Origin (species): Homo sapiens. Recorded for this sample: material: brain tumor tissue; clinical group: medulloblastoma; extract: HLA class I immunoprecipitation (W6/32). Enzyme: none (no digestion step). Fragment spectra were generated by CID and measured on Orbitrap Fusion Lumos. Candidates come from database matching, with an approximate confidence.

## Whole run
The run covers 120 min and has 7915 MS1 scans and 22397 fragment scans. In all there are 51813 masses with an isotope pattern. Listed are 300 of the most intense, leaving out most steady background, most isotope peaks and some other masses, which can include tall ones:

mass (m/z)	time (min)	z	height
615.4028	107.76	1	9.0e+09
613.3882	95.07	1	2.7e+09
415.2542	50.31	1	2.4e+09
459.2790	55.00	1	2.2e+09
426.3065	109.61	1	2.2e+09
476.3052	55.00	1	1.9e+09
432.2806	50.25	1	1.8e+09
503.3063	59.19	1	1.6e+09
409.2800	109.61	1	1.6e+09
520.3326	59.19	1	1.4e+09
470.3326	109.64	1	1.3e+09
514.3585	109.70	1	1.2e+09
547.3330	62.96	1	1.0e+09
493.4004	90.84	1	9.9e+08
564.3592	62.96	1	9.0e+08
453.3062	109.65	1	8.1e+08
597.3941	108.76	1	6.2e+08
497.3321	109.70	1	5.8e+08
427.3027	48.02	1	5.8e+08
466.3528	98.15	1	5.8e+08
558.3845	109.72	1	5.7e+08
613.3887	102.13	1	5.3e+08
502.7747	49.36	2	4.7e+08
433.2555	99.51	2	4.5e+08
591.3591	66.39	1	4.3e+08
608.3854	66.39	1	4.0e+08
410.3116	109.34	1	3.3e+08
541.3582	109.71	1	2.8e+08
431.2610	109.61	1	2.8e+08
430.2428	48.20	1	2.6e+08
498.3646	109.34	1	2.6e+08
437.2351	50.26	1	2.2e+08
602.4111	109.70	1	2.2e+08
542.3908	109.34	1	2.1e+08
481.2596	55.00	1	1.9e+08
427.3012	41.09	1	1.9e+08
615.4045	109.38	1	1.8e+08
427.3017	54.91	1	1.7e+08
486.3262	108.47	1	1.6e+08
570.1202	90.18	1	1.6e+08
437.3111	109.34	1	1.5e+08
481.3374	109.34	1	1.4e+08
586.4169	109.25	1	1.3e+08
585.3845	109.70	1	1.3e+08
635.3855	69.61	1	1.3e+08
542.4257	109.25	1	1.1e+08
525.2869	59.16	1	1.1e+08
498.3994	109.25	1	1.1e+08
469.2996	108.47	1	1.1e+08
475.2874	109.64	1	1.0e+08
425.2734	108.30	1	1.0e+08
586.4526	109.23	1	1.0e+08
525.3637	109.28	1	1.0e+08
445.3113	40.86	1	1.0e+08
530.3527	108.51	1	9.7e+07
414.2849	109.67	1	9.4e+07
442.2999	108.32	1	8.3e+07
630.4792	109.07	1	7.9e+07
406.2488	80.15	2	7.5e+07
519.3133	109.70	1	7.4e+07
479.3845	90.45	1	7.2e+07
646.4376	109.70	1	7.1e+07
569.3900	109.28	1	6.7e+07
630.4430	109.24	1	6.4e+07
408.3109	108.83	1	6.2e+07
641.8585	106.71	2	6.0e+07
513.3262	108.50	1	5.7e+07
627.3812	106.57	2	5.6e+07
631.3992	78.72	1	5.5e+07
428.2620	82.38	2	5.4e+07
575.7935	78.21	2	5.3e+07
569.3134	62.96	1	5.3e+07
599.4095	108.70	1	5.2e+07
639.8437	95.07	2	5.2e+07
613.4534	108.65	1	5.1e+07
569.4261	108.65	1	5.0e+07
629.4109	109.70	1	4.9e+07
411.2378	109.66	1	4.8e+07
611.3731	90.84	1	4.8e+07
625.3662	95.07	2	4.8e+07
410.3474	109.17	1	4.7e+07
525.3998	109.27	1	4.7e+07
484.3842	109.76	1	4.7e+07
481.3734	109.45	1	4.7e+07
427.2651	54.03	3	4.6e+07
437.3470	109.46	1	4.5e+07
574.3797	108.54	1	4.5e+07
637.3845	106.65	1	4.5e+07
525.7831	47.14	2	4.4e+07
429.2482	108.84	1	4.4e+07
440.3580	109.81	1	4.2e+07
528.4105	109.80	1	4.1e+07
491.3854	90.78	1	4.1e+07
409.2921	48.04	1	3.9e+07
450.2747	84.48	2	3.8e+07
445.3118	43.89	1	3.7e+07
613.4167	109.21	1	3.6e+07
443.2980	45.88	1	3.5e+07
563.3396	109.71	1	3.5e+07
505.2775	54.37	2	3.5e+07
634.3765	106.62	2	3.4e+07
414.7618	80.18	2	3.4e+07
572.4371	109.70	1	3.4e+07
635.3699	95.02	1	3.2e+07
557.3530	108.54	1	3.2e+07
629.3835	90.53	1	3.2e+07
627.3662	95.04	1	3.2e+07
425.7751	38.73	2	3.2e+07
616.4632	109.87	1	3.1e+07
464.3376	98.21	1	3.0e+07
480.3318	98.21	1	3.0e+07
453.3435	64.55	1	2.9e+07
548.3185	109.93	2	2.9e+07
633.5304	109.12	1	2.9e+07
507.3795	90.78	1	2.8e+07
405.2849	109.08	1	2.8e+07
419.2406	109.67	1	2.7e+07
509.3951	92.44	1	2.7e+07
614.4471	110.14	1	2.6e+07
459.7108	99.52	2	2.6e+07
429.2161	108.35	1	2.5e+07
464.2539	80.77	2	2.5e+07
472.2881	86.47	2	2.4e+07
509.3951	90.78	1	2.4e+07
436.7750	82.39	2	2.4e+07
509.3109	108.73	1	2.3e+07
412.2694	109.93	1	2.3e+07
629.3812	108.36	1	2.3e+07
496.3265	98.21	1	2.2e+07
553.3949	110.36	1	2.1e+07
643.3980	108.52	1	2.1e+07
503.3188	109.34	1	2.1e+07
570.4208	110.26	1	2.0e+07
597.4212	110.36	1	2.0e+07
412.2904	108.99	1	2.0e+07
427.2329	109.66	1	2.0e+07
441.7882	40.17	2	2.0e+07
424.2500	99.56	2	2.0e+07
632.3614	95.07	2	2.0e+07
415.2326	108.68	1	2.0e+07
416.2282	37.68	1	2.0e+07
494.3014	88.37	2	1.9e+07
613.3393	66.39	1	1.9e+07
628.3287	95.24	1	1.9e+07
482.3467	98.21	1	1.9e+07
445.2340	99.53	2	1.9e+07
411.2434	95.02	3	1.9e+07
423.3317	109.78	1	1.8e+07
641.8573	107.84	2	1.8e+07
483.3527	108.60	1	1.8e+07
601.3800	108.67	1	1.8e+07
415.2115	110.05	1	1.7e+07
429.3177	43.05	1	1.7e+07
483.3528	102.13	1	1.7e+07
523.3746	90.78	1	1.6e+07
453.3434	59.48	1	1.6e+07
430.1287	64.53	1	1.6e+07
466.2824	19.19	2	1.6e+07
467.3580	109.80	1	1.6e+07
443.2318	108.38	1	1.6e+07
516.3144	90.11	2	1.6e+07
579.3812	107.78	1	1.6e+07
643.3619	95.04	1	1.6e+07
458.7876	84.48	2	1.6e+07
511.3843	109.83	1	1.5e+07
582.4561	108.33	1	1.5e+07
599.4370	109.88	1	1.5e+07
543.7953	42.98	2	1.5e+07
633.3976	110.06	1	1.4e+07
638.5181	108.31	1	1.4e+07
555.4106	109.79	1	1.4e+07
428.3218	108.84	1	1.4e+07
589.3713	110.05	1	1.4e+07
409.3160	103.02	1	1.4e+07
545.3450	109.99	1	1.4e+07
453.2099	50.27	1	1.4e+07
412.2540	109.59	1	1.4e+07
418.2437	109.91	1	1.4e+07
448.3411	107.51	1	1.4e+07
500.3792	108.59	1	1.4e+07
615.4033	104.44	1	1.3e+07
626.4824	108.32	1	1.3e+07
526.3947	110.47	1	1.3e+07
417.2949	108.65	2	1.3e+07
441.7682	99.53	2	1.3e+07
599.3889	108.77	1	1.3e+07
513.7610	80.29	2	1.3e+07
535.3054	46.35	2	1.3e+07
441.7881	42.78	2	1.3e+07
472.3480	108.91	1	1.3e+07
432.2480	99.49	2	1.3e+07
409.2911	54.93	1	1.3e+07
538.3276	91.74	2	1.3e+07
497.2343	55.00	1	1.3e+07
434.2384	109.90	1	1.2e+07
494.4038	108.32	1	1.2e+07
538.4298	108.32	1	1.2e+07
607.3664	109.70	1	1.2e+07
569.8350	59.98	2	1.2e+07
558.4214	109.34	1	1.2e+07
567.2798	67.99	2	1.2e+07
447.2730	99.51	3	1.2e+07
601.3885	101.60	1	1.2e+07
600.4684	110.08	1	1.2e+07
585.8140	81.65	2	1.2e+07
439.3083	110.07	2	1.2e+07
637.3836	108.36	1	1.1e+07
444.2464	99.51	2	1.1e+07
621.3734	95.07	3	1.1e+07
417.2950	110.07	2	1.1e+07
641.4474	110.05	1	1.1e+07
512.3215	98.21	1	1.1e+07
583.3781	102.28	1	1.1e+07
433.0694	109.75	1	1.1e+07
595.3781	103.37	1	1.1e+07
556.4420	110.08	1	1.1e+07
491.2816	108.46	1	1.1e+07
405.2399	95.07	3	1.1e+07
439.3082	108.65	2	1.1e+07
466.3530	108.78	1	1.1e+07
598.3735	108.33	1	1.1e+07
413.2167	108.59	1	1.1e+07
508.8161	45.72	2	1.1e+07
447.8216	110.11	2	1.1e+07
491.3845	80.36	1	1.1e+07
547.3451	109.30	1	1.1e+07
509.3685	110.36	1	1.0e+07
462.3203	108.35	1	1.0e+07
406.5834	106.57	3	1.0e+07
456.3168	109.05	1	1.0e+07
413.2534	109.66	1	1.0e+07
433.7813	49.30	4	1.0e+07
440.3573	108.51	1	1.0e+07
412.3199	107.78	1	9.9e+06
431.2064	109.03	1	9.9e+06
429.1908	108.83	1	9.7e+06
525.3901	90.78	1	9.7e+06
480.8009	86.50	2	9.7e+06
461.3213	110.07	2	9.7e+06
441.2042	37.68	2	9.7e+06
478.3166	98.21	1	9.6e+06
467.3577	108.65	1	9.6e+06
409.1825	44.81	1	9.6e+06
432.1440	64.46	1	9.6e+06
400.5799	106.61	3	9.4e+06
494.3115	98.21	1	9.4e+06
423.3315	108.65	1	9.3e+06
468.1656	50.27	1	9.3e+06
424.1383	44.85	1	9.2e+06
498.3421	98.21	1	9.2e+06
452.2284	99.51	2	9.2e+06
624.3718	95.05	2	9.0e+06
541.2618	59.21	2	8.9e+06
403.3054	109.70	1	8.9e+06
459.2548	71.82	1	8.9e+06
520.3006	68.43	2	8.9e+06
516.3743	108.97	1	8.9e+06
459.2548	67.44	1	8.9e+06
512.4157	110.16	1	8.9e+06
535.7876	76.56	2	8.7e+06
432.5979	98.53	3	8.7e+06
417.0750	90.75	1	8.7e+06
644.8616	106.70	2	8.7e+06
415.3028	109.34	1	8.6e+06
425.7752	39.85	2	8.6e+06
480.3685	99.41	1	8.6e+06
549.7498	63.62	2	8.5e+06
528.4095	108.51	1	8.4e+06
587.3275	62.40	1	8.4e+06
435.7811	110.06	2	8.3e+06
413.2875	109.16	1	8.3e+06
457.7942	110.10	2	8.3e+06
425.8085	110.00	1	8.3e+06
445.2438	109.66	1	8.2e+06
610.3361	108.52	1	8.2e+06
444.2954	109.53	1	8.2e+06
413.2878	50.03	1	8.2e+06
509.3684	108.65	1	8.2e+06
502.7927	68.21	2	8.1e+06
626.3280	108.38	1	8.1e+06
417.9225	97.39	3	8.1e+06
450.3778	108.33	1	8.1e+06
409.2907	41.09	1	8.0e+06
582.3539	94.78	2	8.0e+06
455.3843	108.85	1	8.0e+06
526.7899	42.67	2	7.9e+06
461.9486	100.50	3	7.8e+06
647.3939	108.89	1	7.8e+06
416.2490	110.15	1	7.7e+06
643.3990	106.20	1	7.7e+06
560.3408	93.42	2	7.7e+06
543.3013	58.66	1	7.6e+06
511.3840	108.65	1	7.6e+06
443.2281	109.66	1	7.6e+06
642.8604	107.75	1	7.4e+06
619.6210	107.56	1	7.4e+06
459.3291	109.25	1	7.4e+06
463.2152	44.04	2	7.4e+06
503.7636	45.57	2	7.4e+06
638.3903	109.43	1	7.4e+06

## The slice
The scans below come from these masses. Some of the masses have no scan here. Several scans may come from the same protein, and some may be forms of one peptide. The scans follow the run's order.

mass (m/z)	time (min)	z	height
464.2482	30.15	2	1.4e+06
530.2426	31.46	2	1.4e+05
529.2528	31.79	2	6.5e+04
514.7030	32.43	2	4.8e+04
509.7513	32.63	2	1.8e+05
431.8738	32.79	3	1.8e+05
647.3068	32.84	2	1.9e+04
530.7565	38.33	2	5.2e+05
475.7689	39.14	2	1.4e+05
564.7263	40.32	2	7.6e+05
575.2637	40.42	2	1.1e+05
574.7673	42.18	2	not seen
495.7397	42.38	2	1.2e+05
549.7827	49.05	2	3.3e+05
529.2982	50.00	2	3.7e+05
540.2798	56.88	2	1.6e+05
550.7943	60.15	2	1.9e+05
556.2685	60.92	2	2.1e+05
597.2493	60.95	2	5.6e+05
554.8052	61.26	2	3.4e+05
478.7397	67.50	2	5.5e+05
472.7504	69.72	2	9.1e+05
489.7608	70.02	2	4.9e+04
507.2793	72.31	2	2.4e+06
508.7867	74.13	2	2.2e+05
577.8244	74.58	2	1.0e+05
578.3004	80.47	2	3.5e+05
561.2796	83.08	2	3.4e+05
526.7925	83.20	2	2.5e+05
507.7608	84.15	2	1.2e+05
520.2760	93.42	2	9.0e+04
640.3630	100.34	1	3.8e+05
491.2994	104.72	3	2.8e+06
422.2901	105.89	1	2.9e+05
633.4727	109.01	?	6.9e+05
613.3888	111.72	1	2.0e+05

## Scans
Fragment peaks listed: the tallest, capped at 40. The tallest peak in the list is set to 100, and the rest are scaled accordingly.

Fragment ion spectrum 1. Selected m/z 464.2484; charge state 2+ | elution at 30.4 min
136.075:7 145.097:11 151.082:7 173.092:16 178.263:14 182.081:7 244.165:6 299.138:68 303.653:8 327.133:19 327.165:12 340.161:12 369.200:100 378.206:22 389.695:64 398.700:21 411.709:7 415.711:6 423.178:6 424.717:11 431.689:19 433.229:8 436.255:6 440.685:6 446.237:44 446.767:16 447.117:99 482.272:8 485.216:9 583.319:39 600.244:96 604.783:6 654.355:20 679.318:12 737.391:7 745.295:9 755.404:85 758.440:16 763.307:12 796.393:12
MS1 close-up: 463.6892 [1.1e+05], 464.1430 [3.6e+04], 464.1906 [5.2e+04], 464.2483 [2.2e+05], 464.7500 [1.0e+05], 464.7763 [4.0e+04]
Peptide call: TATATNHVL [near certain, 99%]
From: ATP-dependent DNA helicase Q1 (RECQL, P46063)
Peak annotations:
y4: 482.272
y5: 583.319
y6: 654.355
y7: 755.404
y7 2+: 378.206
b2: 173.092
b8: 796.393
b8 2+: 398.700
y7-H2O: 737.391
y7-H2O 2+: 369.200
b4-H2O: 327.165
b7-H2O: 679.318
b7-H2O 2+: 340.161
b8-H2O 2+: 389.695
a2: 145.097

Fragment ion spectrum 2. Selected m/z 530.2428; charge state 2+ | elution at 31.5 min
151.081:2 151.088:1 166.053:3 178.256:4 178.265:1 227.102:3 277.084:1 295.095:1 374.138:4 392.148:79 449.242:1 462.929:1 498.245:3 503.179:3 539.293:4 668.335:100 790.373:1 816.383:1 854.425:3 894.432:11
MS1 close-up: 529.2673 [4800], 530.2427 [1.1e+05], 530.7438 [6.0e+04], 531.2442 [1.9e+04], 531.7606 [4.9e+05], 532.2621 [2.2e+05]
Peptide call: GPDRLEPEM(+15.99) [near certain, 99%]
From: NGFI-A-binding protein 2 (NAB2, Q15742)
Peak annotations:
y1: 166.053
y2: 295.095
y3: 392.148
y6: 790.373
b5: 539.293
b6: 668.335
b8: 894.432
y2-H2O: 277.084
y3-H2O: 374.138
y4-H2O: 503.179
parent-CH4SO 2+: 498.245
internal EP: 227.102

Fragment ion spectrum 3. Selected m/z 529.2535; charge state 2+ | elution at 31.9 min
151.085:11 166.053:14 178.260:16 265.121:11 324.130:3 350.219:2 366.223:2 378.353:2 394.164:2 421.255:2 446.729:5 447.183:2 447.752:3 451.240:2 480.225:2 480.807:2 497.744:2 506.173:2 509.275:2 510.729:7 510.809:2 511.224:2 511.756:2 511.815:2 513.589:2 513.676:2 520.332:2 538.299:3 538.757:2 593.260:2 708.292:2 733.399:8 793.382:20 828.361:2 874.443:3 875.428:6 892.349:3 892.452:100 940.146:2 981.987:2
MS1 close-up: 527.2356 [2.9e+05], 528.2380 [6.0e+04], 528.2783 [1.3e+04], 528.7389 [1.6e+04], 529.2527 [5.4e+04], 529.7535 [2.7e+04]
Peptide call: HVIADQEVM(+15.99) [near certain, 99%]
From: Pinin (PNN, Q9H307)
Peak annotations:
y1: 166.053
y2: 265.121
y3: 394.164
y6: 708.292
b3: 350.219
b4: 421.255
b7: 793.382
b8: 892.452
b8 2+: 446.729
b8-H2O: 874.443
b8-NH3: 875.428

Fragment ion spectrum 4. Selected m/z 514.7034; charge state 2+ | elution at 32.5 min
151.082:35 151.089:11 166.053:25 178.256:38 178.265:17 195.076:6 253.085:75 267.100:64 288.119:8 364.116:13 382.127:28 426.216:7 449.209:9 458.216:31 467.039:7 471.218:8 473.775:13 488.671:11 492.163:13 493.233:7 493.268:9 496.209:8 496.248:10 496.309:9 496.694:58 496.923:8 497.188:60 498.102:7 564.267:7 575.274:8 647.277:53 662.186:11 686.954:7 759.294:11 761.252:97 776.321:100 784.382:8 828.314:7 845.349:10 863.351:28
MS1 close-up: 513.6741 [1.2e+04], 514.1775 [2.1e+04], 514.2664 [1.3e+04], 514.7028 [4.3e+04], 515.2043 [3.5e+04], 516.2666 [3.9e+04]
Peptide call: NPSSNFESM(+15.99) [very likely, 90%]
From: Transcription factor SOX-4 (SOX4, Q06945)
Peak annotations:
y1: 166.053
y2: 253.085
y3: 382.127
b6: 647.277
b7: 776.321
b8: 863.351
y3-H2O: 364.116
b2-NH3: 195.076
b7-NH3: 759.294
b8-H2O: 845.349

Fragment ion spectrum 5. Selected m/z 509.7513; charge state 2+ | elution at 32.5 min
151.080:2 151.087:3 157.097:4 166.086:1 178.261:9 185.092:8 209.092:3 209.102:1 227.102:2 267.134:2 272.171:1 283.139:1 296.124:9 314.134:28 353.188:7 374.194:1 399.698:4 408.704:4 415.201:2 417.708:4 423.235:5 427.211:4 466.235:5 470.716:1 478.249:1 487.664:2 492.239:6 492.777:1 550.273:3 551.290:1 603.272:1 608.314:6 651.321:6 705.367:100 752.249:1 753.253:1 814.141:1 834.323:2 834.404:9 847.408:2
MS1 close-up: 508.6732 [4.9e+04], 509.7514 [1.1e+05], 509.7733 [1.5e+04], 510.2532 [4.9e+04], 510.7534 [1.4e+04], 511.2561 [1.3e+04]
Peptide call: SPEPGQRTF [near certain, 99%]
From: Transcription regulator protein BACH1 (BACH1, O14867)
Peak annotations:
y1: 166.086
y2: 267.134
y3: 423.235
y4: 551.290
y5: 608.314
y6: 705.367
y6 2+: 353.188
y7: 834.404
y7 2+: 417.708
y8 2+: 466.235
b2: 185.092
b3: 314.134
b8 2+: 427.211
y7-H2O 2+: 408.704
b3-H2O: 296.124
a2: 157.097
internal PE-H2O: 209.092
internal PE: 227.102
internal PGQ: 283.139

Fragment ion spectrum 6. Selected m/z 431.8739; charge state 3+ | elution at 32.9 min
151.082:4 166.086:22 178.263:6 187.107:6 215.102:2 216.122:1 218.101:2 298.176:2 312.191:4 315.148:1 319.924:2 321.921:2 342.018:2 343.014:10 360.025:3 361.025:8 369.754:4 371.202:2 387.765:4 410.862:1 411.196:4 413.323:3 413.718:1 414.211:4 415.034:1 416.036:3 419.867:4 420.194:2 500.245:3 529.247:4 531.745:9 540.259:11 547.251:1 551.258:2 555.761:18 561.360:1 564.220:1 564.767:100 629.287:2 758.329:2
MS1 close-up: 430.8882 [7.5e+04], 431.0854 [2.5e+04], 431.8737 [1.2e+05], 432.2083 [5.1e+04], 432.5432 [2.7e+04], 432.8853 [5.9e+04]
Peptide call: DVREEGKENAF [near certain, 99%]
From: Transcription elongation factor SPT6 (SUPT6H, Q7KZ85)
Peak annotations:
y1: 166.086
y9 2+: 540.259
b2: 215.102
b3: 371.202
b4: 500.245
b5: 629.287
b5 2+: 315.148
b9 2+: 529.247
b10 2+: 564.767
y9-NH3 2+: 531.745
b10-H2O 2+: 555.761
a2: 187.107

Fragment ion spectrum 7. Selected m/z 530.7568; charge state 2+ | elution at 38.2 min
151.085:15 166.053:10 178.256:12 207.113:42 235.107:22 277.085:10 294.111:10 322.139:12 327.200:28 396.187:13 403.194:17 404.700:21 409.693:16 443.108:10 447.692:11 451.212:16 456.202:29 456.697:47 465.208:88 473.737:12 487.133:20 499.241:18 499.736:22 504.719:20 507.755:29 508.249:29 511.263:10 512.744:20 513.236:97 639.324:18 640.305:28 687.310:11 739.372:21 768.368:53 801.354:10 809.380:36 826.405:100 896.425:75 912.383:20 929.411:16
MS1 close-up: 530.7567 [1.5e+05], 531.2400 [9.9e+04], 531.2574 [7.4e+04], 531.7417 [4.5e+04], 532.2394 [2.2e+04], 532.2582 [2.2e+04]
Peptide call: AYSVEHNQL [near certain, 99%]
From: Protein PRRC2C (PRRC2C, Q9Y520)
Peak annotations:
y4: 511.263
y5: 640.305
y6: 739.372
y7: 826.405
b2: 235.107
b3: 322.139
b6: 687.310
b7: 801.354
b8: 929.411
b8 2+: 465.208
y7-NH3: 809.380
y7-H2O 2+: 404.700
b4-H2O: 403.194
b8-NH3: 912.383
b8-H2O 2+: 456.202
b8-NH3 2+: 456.697
a2: 207.113

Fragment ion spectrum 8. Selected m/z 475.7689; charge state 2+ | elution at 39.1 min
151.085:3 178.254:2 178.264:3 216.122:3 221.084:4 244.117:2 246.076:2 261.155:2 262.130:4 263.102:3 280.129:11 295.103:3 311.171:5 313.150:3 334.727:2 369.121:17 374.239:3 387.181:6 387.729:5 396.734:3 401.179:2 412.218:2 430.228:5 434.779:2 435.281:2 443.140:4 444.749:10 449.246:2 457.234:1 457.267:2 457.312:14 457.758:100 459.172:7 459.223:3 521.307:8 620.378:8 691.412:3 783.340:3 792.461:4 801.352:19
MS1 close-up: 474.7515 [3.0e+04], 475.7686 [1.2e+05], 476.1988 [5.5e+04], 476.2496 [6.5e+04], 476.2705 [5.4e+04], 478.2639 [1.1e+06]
Peptide call: GTTAVFINK [near certain, 99%]
From: Histone-lysine N-methyltransferase ASH1L (ASH1L, Q9NR48)
Peak annotations:
y2: 261.155
y3: 374.239
y4: 521.307
y5: 620.378
y6: 691.412
y7: 792.461
y7 2+: 396.734
b5: 430.228
y7-H2O 2+: 387.729
b4-H2O: 313.150
b5-H2O: 412.218

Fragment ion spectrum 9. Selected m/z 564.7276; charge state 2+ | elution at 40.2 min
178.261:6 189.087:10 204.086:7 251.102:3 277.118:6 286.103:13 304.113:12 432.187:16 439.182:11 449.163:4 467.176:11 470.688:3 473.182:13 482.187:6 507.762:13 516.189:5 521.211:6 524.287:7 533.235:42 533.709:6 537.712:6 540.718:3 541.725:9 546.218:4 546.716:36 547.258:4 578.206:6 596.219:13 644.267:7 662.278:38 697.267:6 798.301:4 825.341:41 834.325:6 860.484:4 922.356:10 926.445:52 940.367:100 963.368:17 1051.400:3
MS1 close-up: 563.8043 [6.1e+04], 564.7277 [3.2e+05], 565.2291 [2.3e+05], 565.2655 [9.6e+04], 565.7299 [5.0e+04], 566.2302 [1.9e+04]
Peptide call: STDYETHEF [near certain, 99%]
From: Beta-sarcoglycan (SGCB, Q16585)
Peak annotations:
y3: 432.187
y4: 533.235
y5: 662.278
y6: 825.341
y7: 940.367
y7 2+: 470.688
y8 2+: 521.211
b2: 189.087
b3: 304.113
b4: 467.176
b5: 596.219
b6: 697.267
b7: 834.325
b8: 963.368
b8 2+: 482.187
y2-H2O: 277.118
y5-H2O: 644.267
y7-H2O: 922.356
b3-H2O: 286.103
b4-H2O: 449.163
b5-H2O: 578.206
b8-H2O 2+: 473.182
a4: 439.182

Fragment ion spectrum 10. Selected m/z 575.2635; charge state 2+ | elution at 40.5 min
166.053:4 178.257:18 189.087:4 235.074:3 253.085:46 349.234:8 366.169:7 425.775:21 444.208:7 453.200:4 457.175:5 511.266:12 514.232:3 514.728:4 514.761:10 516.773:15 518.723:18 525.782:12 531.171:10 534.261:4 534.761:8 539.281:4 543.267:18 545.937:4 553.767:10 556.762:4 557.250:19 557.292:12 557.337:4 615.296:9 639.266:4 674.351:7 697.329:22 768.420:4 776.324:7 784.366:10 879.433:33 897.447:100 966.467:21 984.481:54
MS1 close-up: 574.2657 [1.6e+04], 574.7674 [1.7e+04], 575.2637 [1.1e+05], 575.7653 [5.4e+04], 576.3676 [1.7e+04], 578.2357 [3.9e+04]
Peptide call: LPYHGESISM(+15.99) [near certain, 99%]
From: Glia-derived nexin (SERPINE2, P07093)
Peak annotations:
y1: 166.053
y2: 253.085
y3: 366.169
y4: 453.200
y6: 639.266
y7: 776.324
y9 2+: 518.723
b4: 511.266
b6: 697.329
b7: 784.366
b8: 897.447
b9: 984.481
y2-CH4SO: 189.087
y2-H2O: 235.074
b8-H2O: 879.433
b9-H2O: 966.467
parent-CH4SO 2+: 543.267

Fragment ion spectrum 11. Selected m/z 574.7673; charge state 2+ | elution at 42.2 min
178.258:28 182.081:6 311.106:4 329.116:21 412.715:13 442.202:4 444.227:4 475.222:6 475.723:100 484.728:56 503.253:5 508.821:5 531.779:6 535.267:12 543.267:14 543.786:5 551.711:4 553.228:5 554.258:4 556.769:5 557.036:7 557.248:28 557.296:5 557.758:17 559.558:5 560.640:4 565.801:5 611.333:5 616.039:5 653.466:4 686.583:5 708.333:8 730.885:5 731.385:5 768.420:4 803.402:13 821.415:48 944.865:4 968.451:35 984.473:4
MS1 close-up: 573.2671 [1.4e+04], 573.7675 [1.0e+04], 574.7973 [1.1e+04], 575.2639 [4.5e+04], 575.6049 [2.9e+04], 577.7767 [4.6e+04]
Peptide call: no reliable match

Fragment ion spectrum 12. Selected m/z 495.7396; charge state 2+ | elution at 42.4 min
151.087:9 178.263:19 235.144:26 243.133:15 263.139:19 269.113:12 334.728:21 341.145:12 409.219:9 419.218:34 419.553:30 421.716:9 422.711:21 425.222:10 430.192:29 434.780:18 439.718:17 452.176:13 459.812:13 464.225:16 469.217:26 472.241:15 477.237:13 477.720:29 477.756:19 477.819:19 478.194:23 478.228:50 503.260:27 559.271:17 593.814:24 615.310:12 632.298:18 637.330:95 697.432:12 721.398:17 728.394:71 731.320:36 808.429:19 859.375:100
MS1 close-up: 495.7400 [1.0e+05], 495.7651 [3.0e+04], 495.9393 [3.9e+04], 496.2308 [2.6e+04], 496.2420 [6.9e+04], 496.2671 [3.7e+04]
Peptide call: LPSSSSGDQL [very likely, 90%]
From: Beta-sarcoglycan (SGCB, Q16585)
Peak annotations:
b5: 472.241
b6: 559.271
b8: 731.320
b9: 859.375
y2-NH3: 243.133

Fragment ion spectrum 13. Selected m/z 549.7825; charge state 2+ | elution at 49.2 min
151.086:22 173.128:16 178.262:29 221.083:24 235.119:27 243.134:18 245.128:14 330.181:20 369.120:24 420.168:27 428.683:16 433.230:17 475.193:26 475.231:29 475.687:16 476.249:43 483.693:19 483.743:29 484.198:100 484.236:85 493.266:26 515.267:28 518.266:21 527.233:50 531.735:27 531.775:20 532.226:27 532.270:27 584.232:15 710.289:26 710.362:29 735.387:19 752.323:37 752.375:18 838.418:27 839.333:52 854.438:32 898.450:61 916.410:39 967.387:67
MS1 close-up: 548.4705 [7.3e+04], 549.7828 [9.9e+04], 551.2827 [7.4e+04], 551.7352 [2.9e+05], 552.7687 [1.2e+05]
Peptide call: FPTVQHQEL [near certain, 99%]
From: Protein PRRC2C (PRRC2C, Q9Y520)
Peak annotations:
y7: 854.438
y8 2+: 476.249
b2: 245.128
b6: 710.362
b7: 838.418
b8 2+: 484.236
y2-H2O: 243.134
y6-H2O: 735.387
b8-H2O 2+: 475.231

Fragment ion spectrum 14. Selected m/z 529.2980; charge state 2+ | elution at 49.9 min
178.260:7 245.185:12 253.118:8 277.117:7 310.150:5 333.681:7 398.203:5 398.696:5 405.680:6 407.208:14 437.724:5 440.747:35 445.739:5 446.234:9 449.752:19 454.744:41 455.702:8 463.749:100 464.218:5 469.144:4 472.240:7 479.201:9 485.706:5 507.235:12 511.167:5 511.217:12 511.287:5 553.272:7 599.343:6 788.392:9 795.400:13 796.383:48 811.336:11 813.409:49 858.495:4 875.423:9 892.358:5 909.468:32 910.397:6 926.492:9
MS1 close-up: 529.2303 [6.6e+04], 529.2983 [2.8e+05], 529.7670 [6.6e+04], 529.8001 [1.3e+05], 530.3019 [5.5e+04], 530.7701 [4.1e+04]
Peptide call: QAQKDELIL [very likely, 90%]
From: Large ribosomal subunit protein uL6 (RPL9, P32969)
Peak annotations:
y2: 245.185
y7: 858.495
b7: 813.409
b7 2+: 407.208
b8: 926.492
b8 2+: 463.749
b3-H2O: 310.150
b5-H2O: 553.272
b7-H2O: 795.400
b7-NH3: 796.383
b7-H2O 2+: 398.203
b7-NH3 2+: 398.696
b8-NH3: 909.468
b8-H2O 2+: 454.744

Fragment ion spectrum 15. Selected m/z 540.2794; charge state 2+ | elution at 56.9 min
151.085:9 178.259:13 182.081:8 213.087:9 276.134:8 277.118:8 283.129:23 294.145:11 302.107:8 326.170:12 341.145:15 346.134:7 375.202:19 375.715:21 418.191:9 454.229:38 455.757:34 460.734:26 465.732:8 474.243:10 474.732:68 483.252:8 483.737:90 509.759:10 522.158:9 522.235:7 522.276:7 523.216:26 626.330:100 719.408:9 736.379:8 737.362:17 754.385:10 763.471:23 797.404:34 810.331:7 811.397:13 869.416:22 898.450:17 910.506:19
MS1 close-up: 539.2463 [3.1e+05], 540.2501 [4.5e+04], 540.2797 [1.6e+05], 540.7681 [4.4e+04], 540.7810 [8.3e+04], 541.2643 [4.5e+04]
Peptide call: LPDQPPYHL [near certain, 99%]
From: Ubiquitin/ISG15-conjugating enzyme E2 L6 (UBE2L6, O14933)
Peak annotations:
y5: 626.330
y6: 754.385
y7: 869.416
y8 2+: 483.737
b3: 326.170
b4: 454.229
b7: 811.397
b8 2+: 474.732
y6-NH3: 737.362
internal PD: 213.087
internal PDQ: 341.145

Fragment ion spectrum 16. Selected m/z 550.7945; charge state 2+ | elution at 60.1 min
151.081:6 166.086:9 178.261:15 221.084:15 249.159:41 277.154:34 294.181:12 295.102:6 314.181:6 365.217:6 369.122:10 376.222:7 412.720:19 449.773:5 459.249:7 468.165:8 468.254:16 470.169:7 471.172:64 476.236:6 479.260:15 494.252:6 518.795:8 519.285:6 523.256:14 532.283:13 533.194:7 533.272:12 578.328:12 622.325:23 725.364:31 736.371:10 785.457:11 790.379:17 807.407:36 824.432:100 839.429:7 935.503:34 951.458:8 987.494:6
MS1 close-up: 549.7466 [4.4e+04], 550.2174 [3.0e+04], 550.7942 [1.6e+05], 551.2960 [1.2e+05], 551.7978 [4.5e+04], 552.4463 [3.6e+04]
Peptide call: LYVM(+15.99)VNAKF [near certain, 99%]
From: Methylosome subunit pICln (CLNS1A, P54105)
Peak annotations:
y1: 166.086
y2: 294.181
y3: 365.217
y4: 479.260
y5: 578.328
y6: 725.364
y7: 824.432
y7 2+: 412.720
y8: 987.494
y8 2+: 494.252
b2: 277.154
b3: 376.222
b4: 523.256
b5: 622.325
b6: 736.371
b7: 807.407
b8: 935.503
b8 2+: 468.254
b7-NH3: 790.379
b8-H2O 2+: 459.249
a2: 249.159
parent-CH4SO 2+: 518.795
internal NAK: 314.181

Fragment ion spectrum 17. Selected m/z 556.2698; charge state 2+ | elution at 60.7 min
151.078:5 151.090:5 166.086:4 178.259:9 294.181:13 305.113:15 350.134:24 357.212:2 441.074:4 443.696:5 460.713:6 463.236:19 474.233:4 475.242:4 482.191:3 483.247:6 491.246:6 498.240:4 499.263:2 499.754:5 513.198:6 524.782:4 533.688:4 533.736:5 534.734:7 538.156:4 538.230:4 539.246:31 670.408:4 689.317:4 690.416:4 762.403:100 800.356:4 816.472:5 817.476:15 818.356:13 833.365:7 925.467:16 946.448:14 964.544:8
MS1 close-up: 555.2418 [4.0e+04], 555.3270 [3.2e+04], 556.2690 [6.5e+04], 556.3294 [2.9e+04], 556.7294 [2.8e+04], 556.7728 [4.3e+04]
Peptide call: DAYPEIEKF [near certain, 99%]
From: Securin (PTTG1, O95997) (or a close relative)
Peak annotations:
y1: 166.086
y2: 294.181
y6: 762.403
y7: 925.467
y7 2+: 463.236
b3: 350.134
b6: 689.317
b7: 818.356
b8: 946.448

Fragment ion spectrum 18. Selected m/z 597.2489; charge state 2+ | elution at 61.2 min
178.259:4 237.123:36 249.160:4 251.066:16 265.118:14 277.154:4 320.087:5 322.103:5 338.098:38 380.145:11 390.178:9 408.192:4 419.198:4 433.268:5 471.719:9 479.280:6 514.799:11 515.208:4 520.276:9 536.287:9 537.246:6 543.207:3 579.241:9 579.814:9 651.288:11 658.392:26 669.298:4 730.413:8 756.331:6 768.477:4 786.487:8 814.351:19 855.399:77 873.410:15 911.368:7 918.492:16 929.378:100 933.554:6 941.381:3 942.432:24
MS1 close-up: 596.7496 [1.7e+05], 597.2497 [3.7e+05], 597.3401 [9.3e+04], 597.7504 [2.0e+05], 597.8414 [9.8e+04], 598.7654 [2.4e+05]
Peptide call: TYDYNFHSF [near certain, 99%]
From: Histone-lysine N-methyltransferase ASH1L (ASH1L, Q9NR48)
Peak annotations:
y3: 390.178
y4: 537.246
y5: 651.288
y6: 814.351
y7: 929.378
b2: 265.118
b3: 380.145
b4: 543.207
b7: 941.381
y7-H2O: 911.368
a2: 237.123
Probably mixed in: YPFKPPKVAF (2+), giving b3 408.192, b4 536.287, y6 658.392, y7 786.487, y8 933.554

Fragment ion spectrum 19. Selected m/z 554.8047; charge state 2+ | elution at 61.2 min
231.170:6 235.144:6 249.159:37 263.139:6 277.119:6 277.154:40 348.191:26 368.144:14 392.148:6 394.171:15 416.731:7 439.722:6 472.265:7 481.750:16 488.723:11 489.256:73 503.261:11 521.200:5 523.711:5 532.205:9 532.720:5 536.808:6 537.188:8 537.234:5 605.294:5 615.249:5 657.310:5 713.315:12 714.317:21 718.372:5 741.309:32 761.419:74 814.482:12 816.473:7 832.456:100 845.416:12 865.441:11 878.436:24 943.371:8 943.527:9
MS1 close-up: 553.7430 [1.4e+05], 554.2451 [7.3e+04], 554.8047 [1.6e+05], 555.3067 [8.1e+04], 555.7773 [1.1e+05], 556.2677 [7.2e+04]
Peptide call: IYAPKLQEF [near certain, 99%]
From: G1/S-specific cyclin-E2 (CCNE2, O96020)
Peak annotations:
y6: 761.419
y7: 832.456
y7 2+: 416.731
b2: 277.154
b3: 348.191
b7: 814.482
b8: 943.527
b8 2+: 472.265
y2-H2O: 277.119
y8-H2O 2+: 489.256
a2: 249.159

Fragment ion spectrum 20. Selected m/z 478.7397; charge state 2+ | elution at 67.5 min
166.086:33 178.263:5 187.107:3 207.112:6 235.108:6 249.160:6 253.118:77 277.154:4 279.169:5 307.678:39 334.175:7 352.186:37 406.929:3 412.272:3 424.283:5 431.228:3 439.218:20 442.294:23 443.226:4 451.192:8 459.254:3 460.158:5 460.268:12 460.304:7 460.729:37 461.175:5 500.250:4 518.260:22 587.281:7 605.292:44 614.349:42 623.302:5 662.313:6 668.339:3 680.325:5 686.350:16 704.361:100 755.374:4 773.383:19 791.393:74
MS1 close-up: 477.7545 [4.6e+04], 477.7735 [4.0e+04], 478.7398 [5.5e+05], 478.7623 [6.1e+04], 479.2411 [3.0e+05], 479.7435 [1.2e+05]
Peptide call: LYGPSSVSF [near certain, 99%]
From: Serpin H1 (SERPINH1, P50454)
Peak annotations:
y1: 166.086
y2: 253.118
y3: 352.186
y4: 439.218
y6: 623.302
y7: 680.325
b2: 277.154
b3: 334.175
b4: 431.228
b5: 518.260
b6: 605.292
b7: 704.361
b8: 791.393
y2-H2O: 235.108
y7-H2O: 662.313
b5-H2O: 500.250
b6-H2O: 587.281
b7-H2O: 686.350
b8-H2O: 773.383
a2: 249.160
internal SV: 187.107

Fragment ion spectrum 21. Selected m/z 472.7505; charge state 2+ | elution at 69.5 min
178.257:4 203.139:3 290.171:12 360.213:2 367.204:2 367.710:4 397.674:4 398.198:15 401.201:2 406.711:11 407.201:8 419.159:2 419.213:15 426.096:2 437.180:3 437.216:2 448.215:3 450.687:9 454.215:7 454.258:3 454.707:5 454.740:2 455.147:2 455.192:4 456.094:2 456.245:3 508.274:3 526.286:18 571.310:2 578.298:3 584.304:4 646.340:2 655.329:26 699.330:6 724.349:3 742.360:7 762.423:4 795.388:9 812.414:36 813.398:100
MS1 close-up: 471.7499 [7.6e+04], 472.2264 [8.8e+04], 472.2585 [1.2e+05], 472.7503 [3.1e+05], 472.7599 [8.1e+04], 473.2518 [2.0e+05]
Peptide call: PVSELESAL [very likely, 85%]; else anything else [long shot, 15%]
From: Thiosulfate:glutathione sulfurtransferase (TSTD1, Q8NFU3) (or a close relative)
Peak annotations:
y2: 203.139
y3: 290.171
y4: 419.213
b5: 526.286
b6: 655.329
b7: 742.360
b8: 813.398
y4-H2O: 401.201
b5-H2O: 508.274
b7-H2O: 724.349
b8-H2O: 795.388

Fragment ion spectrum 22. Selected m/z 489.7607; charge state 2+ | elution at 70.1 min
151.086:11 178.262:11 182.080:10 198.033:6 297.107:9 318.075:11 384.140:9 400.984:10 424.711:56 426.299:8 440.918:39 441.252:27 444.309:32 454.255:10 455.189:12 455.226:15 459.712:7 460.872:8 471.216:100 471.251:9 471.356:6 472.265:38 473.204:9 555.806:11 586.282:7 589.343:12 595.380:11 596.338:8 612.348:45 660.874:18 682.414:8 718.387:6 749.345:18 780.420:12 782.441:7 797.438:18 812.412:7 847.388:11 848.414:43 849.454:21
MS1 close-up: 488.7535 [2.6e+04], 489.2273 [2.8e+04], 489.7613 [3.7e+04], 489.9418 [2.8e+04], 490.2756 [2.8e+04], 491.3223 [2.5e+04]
Peptide call: LPIASISDY [likely, 80%]; else anything else [long shot, 20%]
From: Zinc finger FYVE domain-containing protein 16 (ZFYVE16, Q7Z3T8), if the peptide is right
Peak annotations:
y1: 182.080
y2: 297.107
y3: 384.140
b6: 595.380
b7: 682.414
b8: 797.438

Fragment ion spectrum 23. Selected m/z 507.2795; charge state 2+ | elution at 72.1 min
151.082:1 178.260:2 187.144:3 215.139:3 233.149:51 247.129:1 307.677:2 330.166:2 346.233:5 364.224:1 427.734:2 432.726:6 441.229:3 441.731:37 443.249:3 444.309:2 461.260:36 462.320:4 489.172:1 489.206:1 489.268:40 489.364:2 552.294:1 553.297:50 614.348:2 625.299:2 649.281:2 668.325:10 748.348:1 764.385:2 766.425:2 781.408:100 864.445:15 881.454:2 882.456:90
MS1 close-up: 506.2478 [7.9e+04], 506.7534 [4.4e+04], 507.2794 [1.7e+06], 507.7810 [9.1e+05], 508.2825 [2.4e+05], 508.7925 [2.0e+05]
Peptide call: IPENVDITL [very likely, 90%]; else LENPVDITL [long shot, 10%]
The fragments do not clearly separate these candidates.
From: Large ribosomal subunit protein uL6 (RPL9, P32969)
Peak annotations under the best match:
y2: 233.149
y3: 346.233
y4: 461.260
b5: 553.297
b6: 668.325
b7: 781.408
b8: 882.456
y2-H2O: 215.139
y4-H2O: 443.249
b7-NH3: 764.385
b8-H2O: 864.445
internal DIT: 330.166

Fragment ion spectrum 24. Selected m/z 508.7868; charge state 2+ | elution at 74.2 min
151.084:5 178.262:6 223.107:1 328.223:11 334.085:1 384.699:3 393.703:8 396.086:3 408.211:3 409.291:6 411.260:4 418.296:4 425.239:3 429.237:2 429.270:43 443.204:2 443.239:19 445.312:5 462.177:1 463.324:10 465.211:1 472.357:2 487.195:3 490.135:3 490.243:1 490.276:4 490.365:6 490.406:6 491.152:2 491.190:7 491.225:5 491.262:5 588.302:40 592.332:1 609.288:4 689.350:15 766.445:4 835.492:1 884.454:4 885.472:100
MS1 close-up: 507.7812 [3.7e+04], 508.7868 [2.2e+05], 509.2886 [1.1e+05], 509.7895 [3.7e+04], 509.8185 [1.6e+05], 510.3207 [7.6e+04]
Peptide call: VPEVYTPVL [near certain, 99%]
From: DNA-dependent protein kinase catalytic subunit (PRKDC, P78527)
Peak annotations:
y3: 328.223
y4: 429.270
y5: 592.332
b4: 425.239
b5: 588.302
b6: 689.350
b8: 885.472
y4-H2O: 411.260

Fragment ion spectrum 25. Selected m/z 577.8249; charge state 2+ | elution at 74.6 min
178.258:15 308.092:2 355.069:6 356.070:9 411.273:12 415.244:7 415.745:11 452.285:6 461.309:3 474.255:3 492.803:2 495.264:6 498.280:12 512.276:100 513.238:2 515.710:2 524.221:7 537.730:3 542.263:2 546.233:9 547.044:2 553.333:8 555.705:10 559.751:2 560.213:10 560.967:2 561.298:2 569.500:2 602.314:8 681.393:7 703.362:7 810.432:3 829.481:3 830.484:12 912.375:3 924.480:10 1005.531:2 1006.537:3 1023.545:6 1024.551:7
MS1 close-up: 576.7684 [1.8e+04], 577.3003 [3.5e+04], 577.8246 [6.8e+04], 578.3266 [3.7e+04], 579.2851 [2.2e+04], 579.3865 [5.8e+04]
Peptide call: LPQLTGAENVL [near certain, 99%]
From: Nck-associated protein 1-like (NCKAP1L, P55160)
Peak annotations:
y4: 474.255
y6: 602.314
y7: 703.362
b4: 452.285
b5: 553.333
b7: 681.393
b8: 810.432
b9: 924.480
b10: 1023.545
b10-H2O: 1005.531
b10-H2O iso1: 1006.537
b10 iso1: 1024.551

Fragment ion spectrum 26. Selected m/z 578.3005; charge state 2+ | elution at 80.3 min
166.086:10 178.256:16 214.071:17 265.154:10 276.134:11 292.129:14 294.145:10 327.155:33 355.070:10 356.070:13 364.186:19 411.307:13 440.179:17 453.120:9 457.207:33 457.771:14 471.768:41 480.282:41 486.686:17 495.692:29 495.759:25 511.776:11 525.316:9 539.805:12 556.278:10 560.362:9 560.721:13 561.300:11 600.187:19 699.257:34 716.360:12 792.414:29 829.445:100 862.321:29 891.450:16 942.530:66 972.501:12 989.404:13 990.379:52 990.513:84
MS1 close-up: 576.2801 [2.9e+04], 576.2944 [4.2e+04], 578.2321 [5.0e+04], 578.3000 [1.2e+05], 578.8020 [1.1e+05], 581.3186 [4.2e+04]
Peptide call: VYTPTDTLVF [very likely, 90%]
From: Lysine-specific demethylase 2A (KDM2A, Q9Y2K7)
Peak annotations:
y1: 166.086
y2: 265.154
y7: 792.414
b3: 364.186
b8: 891.450
b9: 990.513
b9-H2O: 972.501

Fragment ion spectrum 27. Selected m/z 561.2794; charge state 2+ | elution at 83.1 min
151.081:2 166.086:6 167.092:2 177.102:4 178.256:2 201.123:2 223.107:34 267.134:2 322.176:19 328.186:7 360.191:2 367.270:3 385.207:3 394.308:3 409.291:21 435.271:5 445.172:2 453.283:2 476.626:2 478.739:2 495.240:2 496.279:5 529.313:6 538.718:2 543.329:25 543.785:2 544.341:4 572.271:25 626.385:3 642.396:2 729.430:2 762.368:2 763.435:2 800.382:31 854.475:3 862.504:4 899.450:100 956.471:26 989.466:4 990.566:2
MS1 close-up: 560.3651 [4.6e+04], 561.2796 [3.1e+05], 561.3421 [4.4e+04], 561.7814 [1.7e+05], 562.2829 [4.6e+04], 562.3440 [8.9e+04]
Peptide call: VPYPDDLVGF [near certain, 99%]
From: Superkiller complex protein 2 (SKIC2, Q15477)
Peak annotations:
y1: 166.086
y2: 223.107
y3: 322.176
y7: 762.368
b3: 360.191
b5: 572.271
b7: 800.382
b8: 899.450
b9: 956.471
internal DLV: 328.186
internal DLVG: 385.207

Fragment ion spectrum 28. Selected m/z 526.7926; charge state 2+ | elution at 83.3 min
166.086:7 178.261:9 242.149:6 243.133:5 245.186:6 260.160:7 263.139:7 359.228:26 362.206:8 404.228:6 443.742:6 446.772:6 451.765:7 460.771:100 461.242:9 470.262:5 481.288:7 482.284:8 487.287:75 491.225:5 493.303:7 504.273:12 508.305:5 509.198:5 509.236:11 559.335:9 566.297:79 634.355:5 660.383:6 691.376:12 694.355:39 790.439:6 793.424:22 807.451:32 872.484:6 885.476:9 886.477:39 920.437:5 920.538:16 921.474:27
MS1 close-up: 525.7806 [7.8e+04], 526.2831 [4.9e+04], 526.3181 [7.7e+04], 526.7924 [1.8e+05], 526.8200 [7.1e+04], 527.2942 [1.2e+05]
Peptide call: VYVGFQVQL [near certain, 99%]
From: Pre-mRNA-processing-splicing factor 8 (PRPF8, Q6P2Q9)
Peak annotations:
y2: 260.160
y3: 359.228
y4: 487.287
y5: 634.355
y6: 691.376
y7: 790.439
b2: 263.139
b3: 362.206
b5: 566.297
b6: 694.355
b7: 793.424
b8: 921.474
y2-H2O: 242.149
y2-NH3: 243.133
y4-NH3: 470.262
Probably mixed in: RFLAATFLL (2+), giving y2 245.186, y4 493.303, b5 559.335, b6 660.383, b7 807.451, b8 920.538

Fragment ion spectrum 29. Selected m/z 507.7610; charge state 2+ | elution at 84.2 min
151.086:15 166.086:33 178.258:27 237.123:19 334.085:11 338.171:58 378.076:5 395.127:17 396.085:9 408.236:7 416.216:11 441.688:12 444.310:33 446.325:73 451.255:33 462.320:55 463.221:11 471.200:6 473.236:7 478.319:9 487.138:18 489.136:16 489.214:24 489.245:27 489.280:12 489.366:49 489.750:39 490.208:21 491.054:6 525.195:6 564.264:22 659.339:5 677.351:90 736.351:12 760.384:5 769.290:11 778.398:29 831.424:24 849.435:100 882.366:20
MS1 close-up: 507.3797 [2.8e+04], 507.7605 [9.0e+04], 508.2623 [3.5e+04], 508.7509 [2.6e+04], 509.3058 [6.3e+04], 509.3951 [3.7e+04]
Peptide call: LFDSTLTAF [near certain, 99%]
From: Protein FAM91A1 (FAM91A1, Q658Y4) (or a close relative)
Peak annotations:
y1: 166.086
y2: 237.123
y3: 338.171
y4: 451.255
b4: 463.221
b5: 564.264
b6: 677.351
b7: 778.398
b8: 849.435
y7-H2O: 736.351
b6-H2O: 659.339
b7-H2O: 760.384
b8-H2O: 831.424

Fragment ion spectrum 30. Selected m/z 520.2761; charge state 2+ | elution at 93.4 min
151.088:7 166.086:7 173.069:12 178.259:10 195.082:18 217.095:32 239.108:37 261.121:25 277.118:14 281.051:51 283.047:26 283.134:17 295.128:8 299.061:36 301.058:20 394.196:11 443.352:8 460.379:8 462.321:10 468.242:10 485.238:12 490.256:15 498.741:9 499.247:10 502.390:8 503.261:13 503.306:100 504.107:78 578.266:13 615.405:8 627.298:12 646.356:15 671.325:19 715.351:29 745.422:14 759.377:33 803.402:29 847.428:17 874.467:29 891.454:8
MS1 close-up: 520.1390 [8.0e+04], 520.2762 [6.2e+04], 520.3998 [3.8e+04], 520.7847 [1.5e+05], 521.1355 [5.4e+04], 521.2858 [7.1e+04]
Peptide call: SAFINLVEF [very likely, 90%]
From: DNA-dependent protein kinase catalytic subunit (PRKDC, P78527)
Peak annotations:
y1: 166.086
y2: 295.128
y3: 394.196
b6: 646.356
b7: 745.422
b8: 874.467
y2-H2O: 277.118

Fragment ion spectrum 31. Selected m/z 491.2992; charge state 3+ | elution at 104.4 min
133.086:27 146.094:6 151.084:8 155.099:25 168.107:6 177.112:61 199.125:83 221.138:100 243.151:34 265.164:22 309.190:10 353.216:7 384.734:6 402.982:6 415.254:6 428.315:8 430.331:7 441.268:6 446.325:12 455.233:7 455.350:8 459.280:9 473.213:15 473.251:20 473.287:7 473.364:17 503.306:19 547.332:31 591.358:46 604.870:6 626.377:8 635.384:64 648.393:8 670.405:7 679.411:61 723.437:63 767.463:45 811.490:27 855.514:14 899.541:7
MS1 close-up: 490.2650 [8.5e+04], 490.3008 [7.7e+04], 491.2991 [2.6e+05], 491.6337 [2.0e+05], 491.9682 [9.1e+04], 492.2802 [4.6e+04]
Peptide call: unidentified

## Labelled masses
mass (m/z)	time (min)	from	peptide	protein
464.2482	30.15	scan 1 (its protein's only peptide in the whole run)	TATATNHVL	RECQL (rests on one peptide)
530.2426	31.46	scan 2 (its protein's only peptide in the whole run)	GPDRLEPEM(+15.99)	NAB2 (rests on one peptide)
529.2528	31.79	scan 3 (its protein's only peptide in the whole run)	HVIADQEVM(+15.99)	PNN (rests on one peptide)
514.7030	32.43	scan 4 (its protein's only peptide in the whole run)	NPSSNFESM(+15.99)	SOX4 (rests on one peptide)
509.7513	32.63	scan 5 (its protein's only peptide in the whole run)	SPEPGQRTF	BACH1 (rests on one peptide)
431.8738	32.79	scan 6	DVREEGKENAF	SUPT6H
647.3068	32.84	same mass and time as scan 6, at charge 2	DVREEGKENAF	SUPT6H
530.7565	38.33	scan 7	AYSVEHNQL	PRRC2C
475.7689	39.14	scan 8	GTTAVFINK	ASH1L
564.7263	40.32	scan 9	STDYETHEF	SGCB
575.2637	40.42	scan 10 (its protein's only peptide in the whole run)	LPYHGESISM(+15.99)	SERPINE2 (rests on one peptide)
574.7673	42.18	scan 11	not assigned	-
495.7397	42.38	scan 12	LPSSSSGDQL	SGCB
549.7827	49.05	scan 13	FPTVQHQEL	PRRC2C
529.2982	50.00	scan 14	QAQKDELIL	RPL9
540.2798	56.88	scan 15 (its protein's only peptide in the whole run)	LPDQPPYHL	UBE2L6 (rests on one peptide)
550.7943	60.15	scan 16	LYVM(+15.99)VNAKF	CLNS1A
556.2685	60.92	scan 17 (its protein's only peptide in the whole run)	DAYPEIEKF	PTTG1 (or a close relative) (rests on one peptide)
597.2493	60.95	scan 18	TYDYNFHSF	ASH1L
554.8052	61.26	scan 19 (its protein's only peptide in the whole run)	IYAPKLQEF	CCNE2 (rests on one peptide)
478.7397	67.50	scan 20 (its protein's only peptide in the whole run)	LYGPSSVSF	SERPINH1 (rests on one peptide)
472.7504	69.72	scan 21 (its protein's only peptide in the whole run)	PVSELESAL	TSTD1 (or a close relative) (rests on one peptide)
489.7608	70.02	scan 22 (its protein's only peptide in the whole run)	LPIASISDY (uncertain)	ZFYVE16, if the peptide is right (rests on one peptide)
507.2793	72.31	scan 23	IPENVDITL	RPL9
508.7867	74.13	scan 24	VPEVYTPVL	PRKDC
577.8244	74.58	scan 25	LPQLTGAENVL	NCKAP1L
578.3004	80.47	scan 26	VYTPTDTLVF	KDM2A
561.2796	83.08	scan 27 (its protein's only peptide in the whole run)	VPYPDDLVGF	SKIC2 (rests on one peptide)
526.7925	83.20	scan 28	VYVGFQVQL	PRPF8
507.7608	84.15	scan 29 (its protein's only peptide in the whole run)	LFDSTLTAF	FAM91A1 (or a close relative) (rests on one peptide)
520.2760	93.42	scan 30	SAFINLVEF	PRKDC
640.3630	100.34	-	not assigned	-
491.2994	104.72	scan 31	likely an ethoxylated polymer, one of a series with steps of C2H4O	-
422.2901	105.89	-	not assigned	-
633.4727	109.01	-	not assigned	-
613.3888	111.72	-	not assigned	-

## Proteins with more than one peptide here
- Scans 7 and 13: 2 peptides of Protein PRRC2C (PRRC2C, Q9Y520). These scans cover residues 846-854 and 2493-2501 of its 2896 residues.
- Scans 8 and 18: 2 peptides of Histone-lysine N-methyltransferase ASH1L (ASH1L, Q9NR48). These scans cover residues 311-319 and 2257-2265 of its 2969 residues.
- Scans 9 and 12: 2 peptides of Beta-sarcoglycan (SGCB, Q16585). These scans cover residues 181-189 and 268-277 of its 318 residues.
- Scans 14 and 23: 2 peptides of Large ribosomal subunit protein uL6 (RPL9, P32969). These scans cover residues 12-20 and 138-146 of its 192 residues.
- Scans 24 and 30: 2 peptides of DNA-dependent protein kinase catalytic subunit (PRKDC, P78527). These scans cover residues 427-435 and 621-629 of its 4128 residues.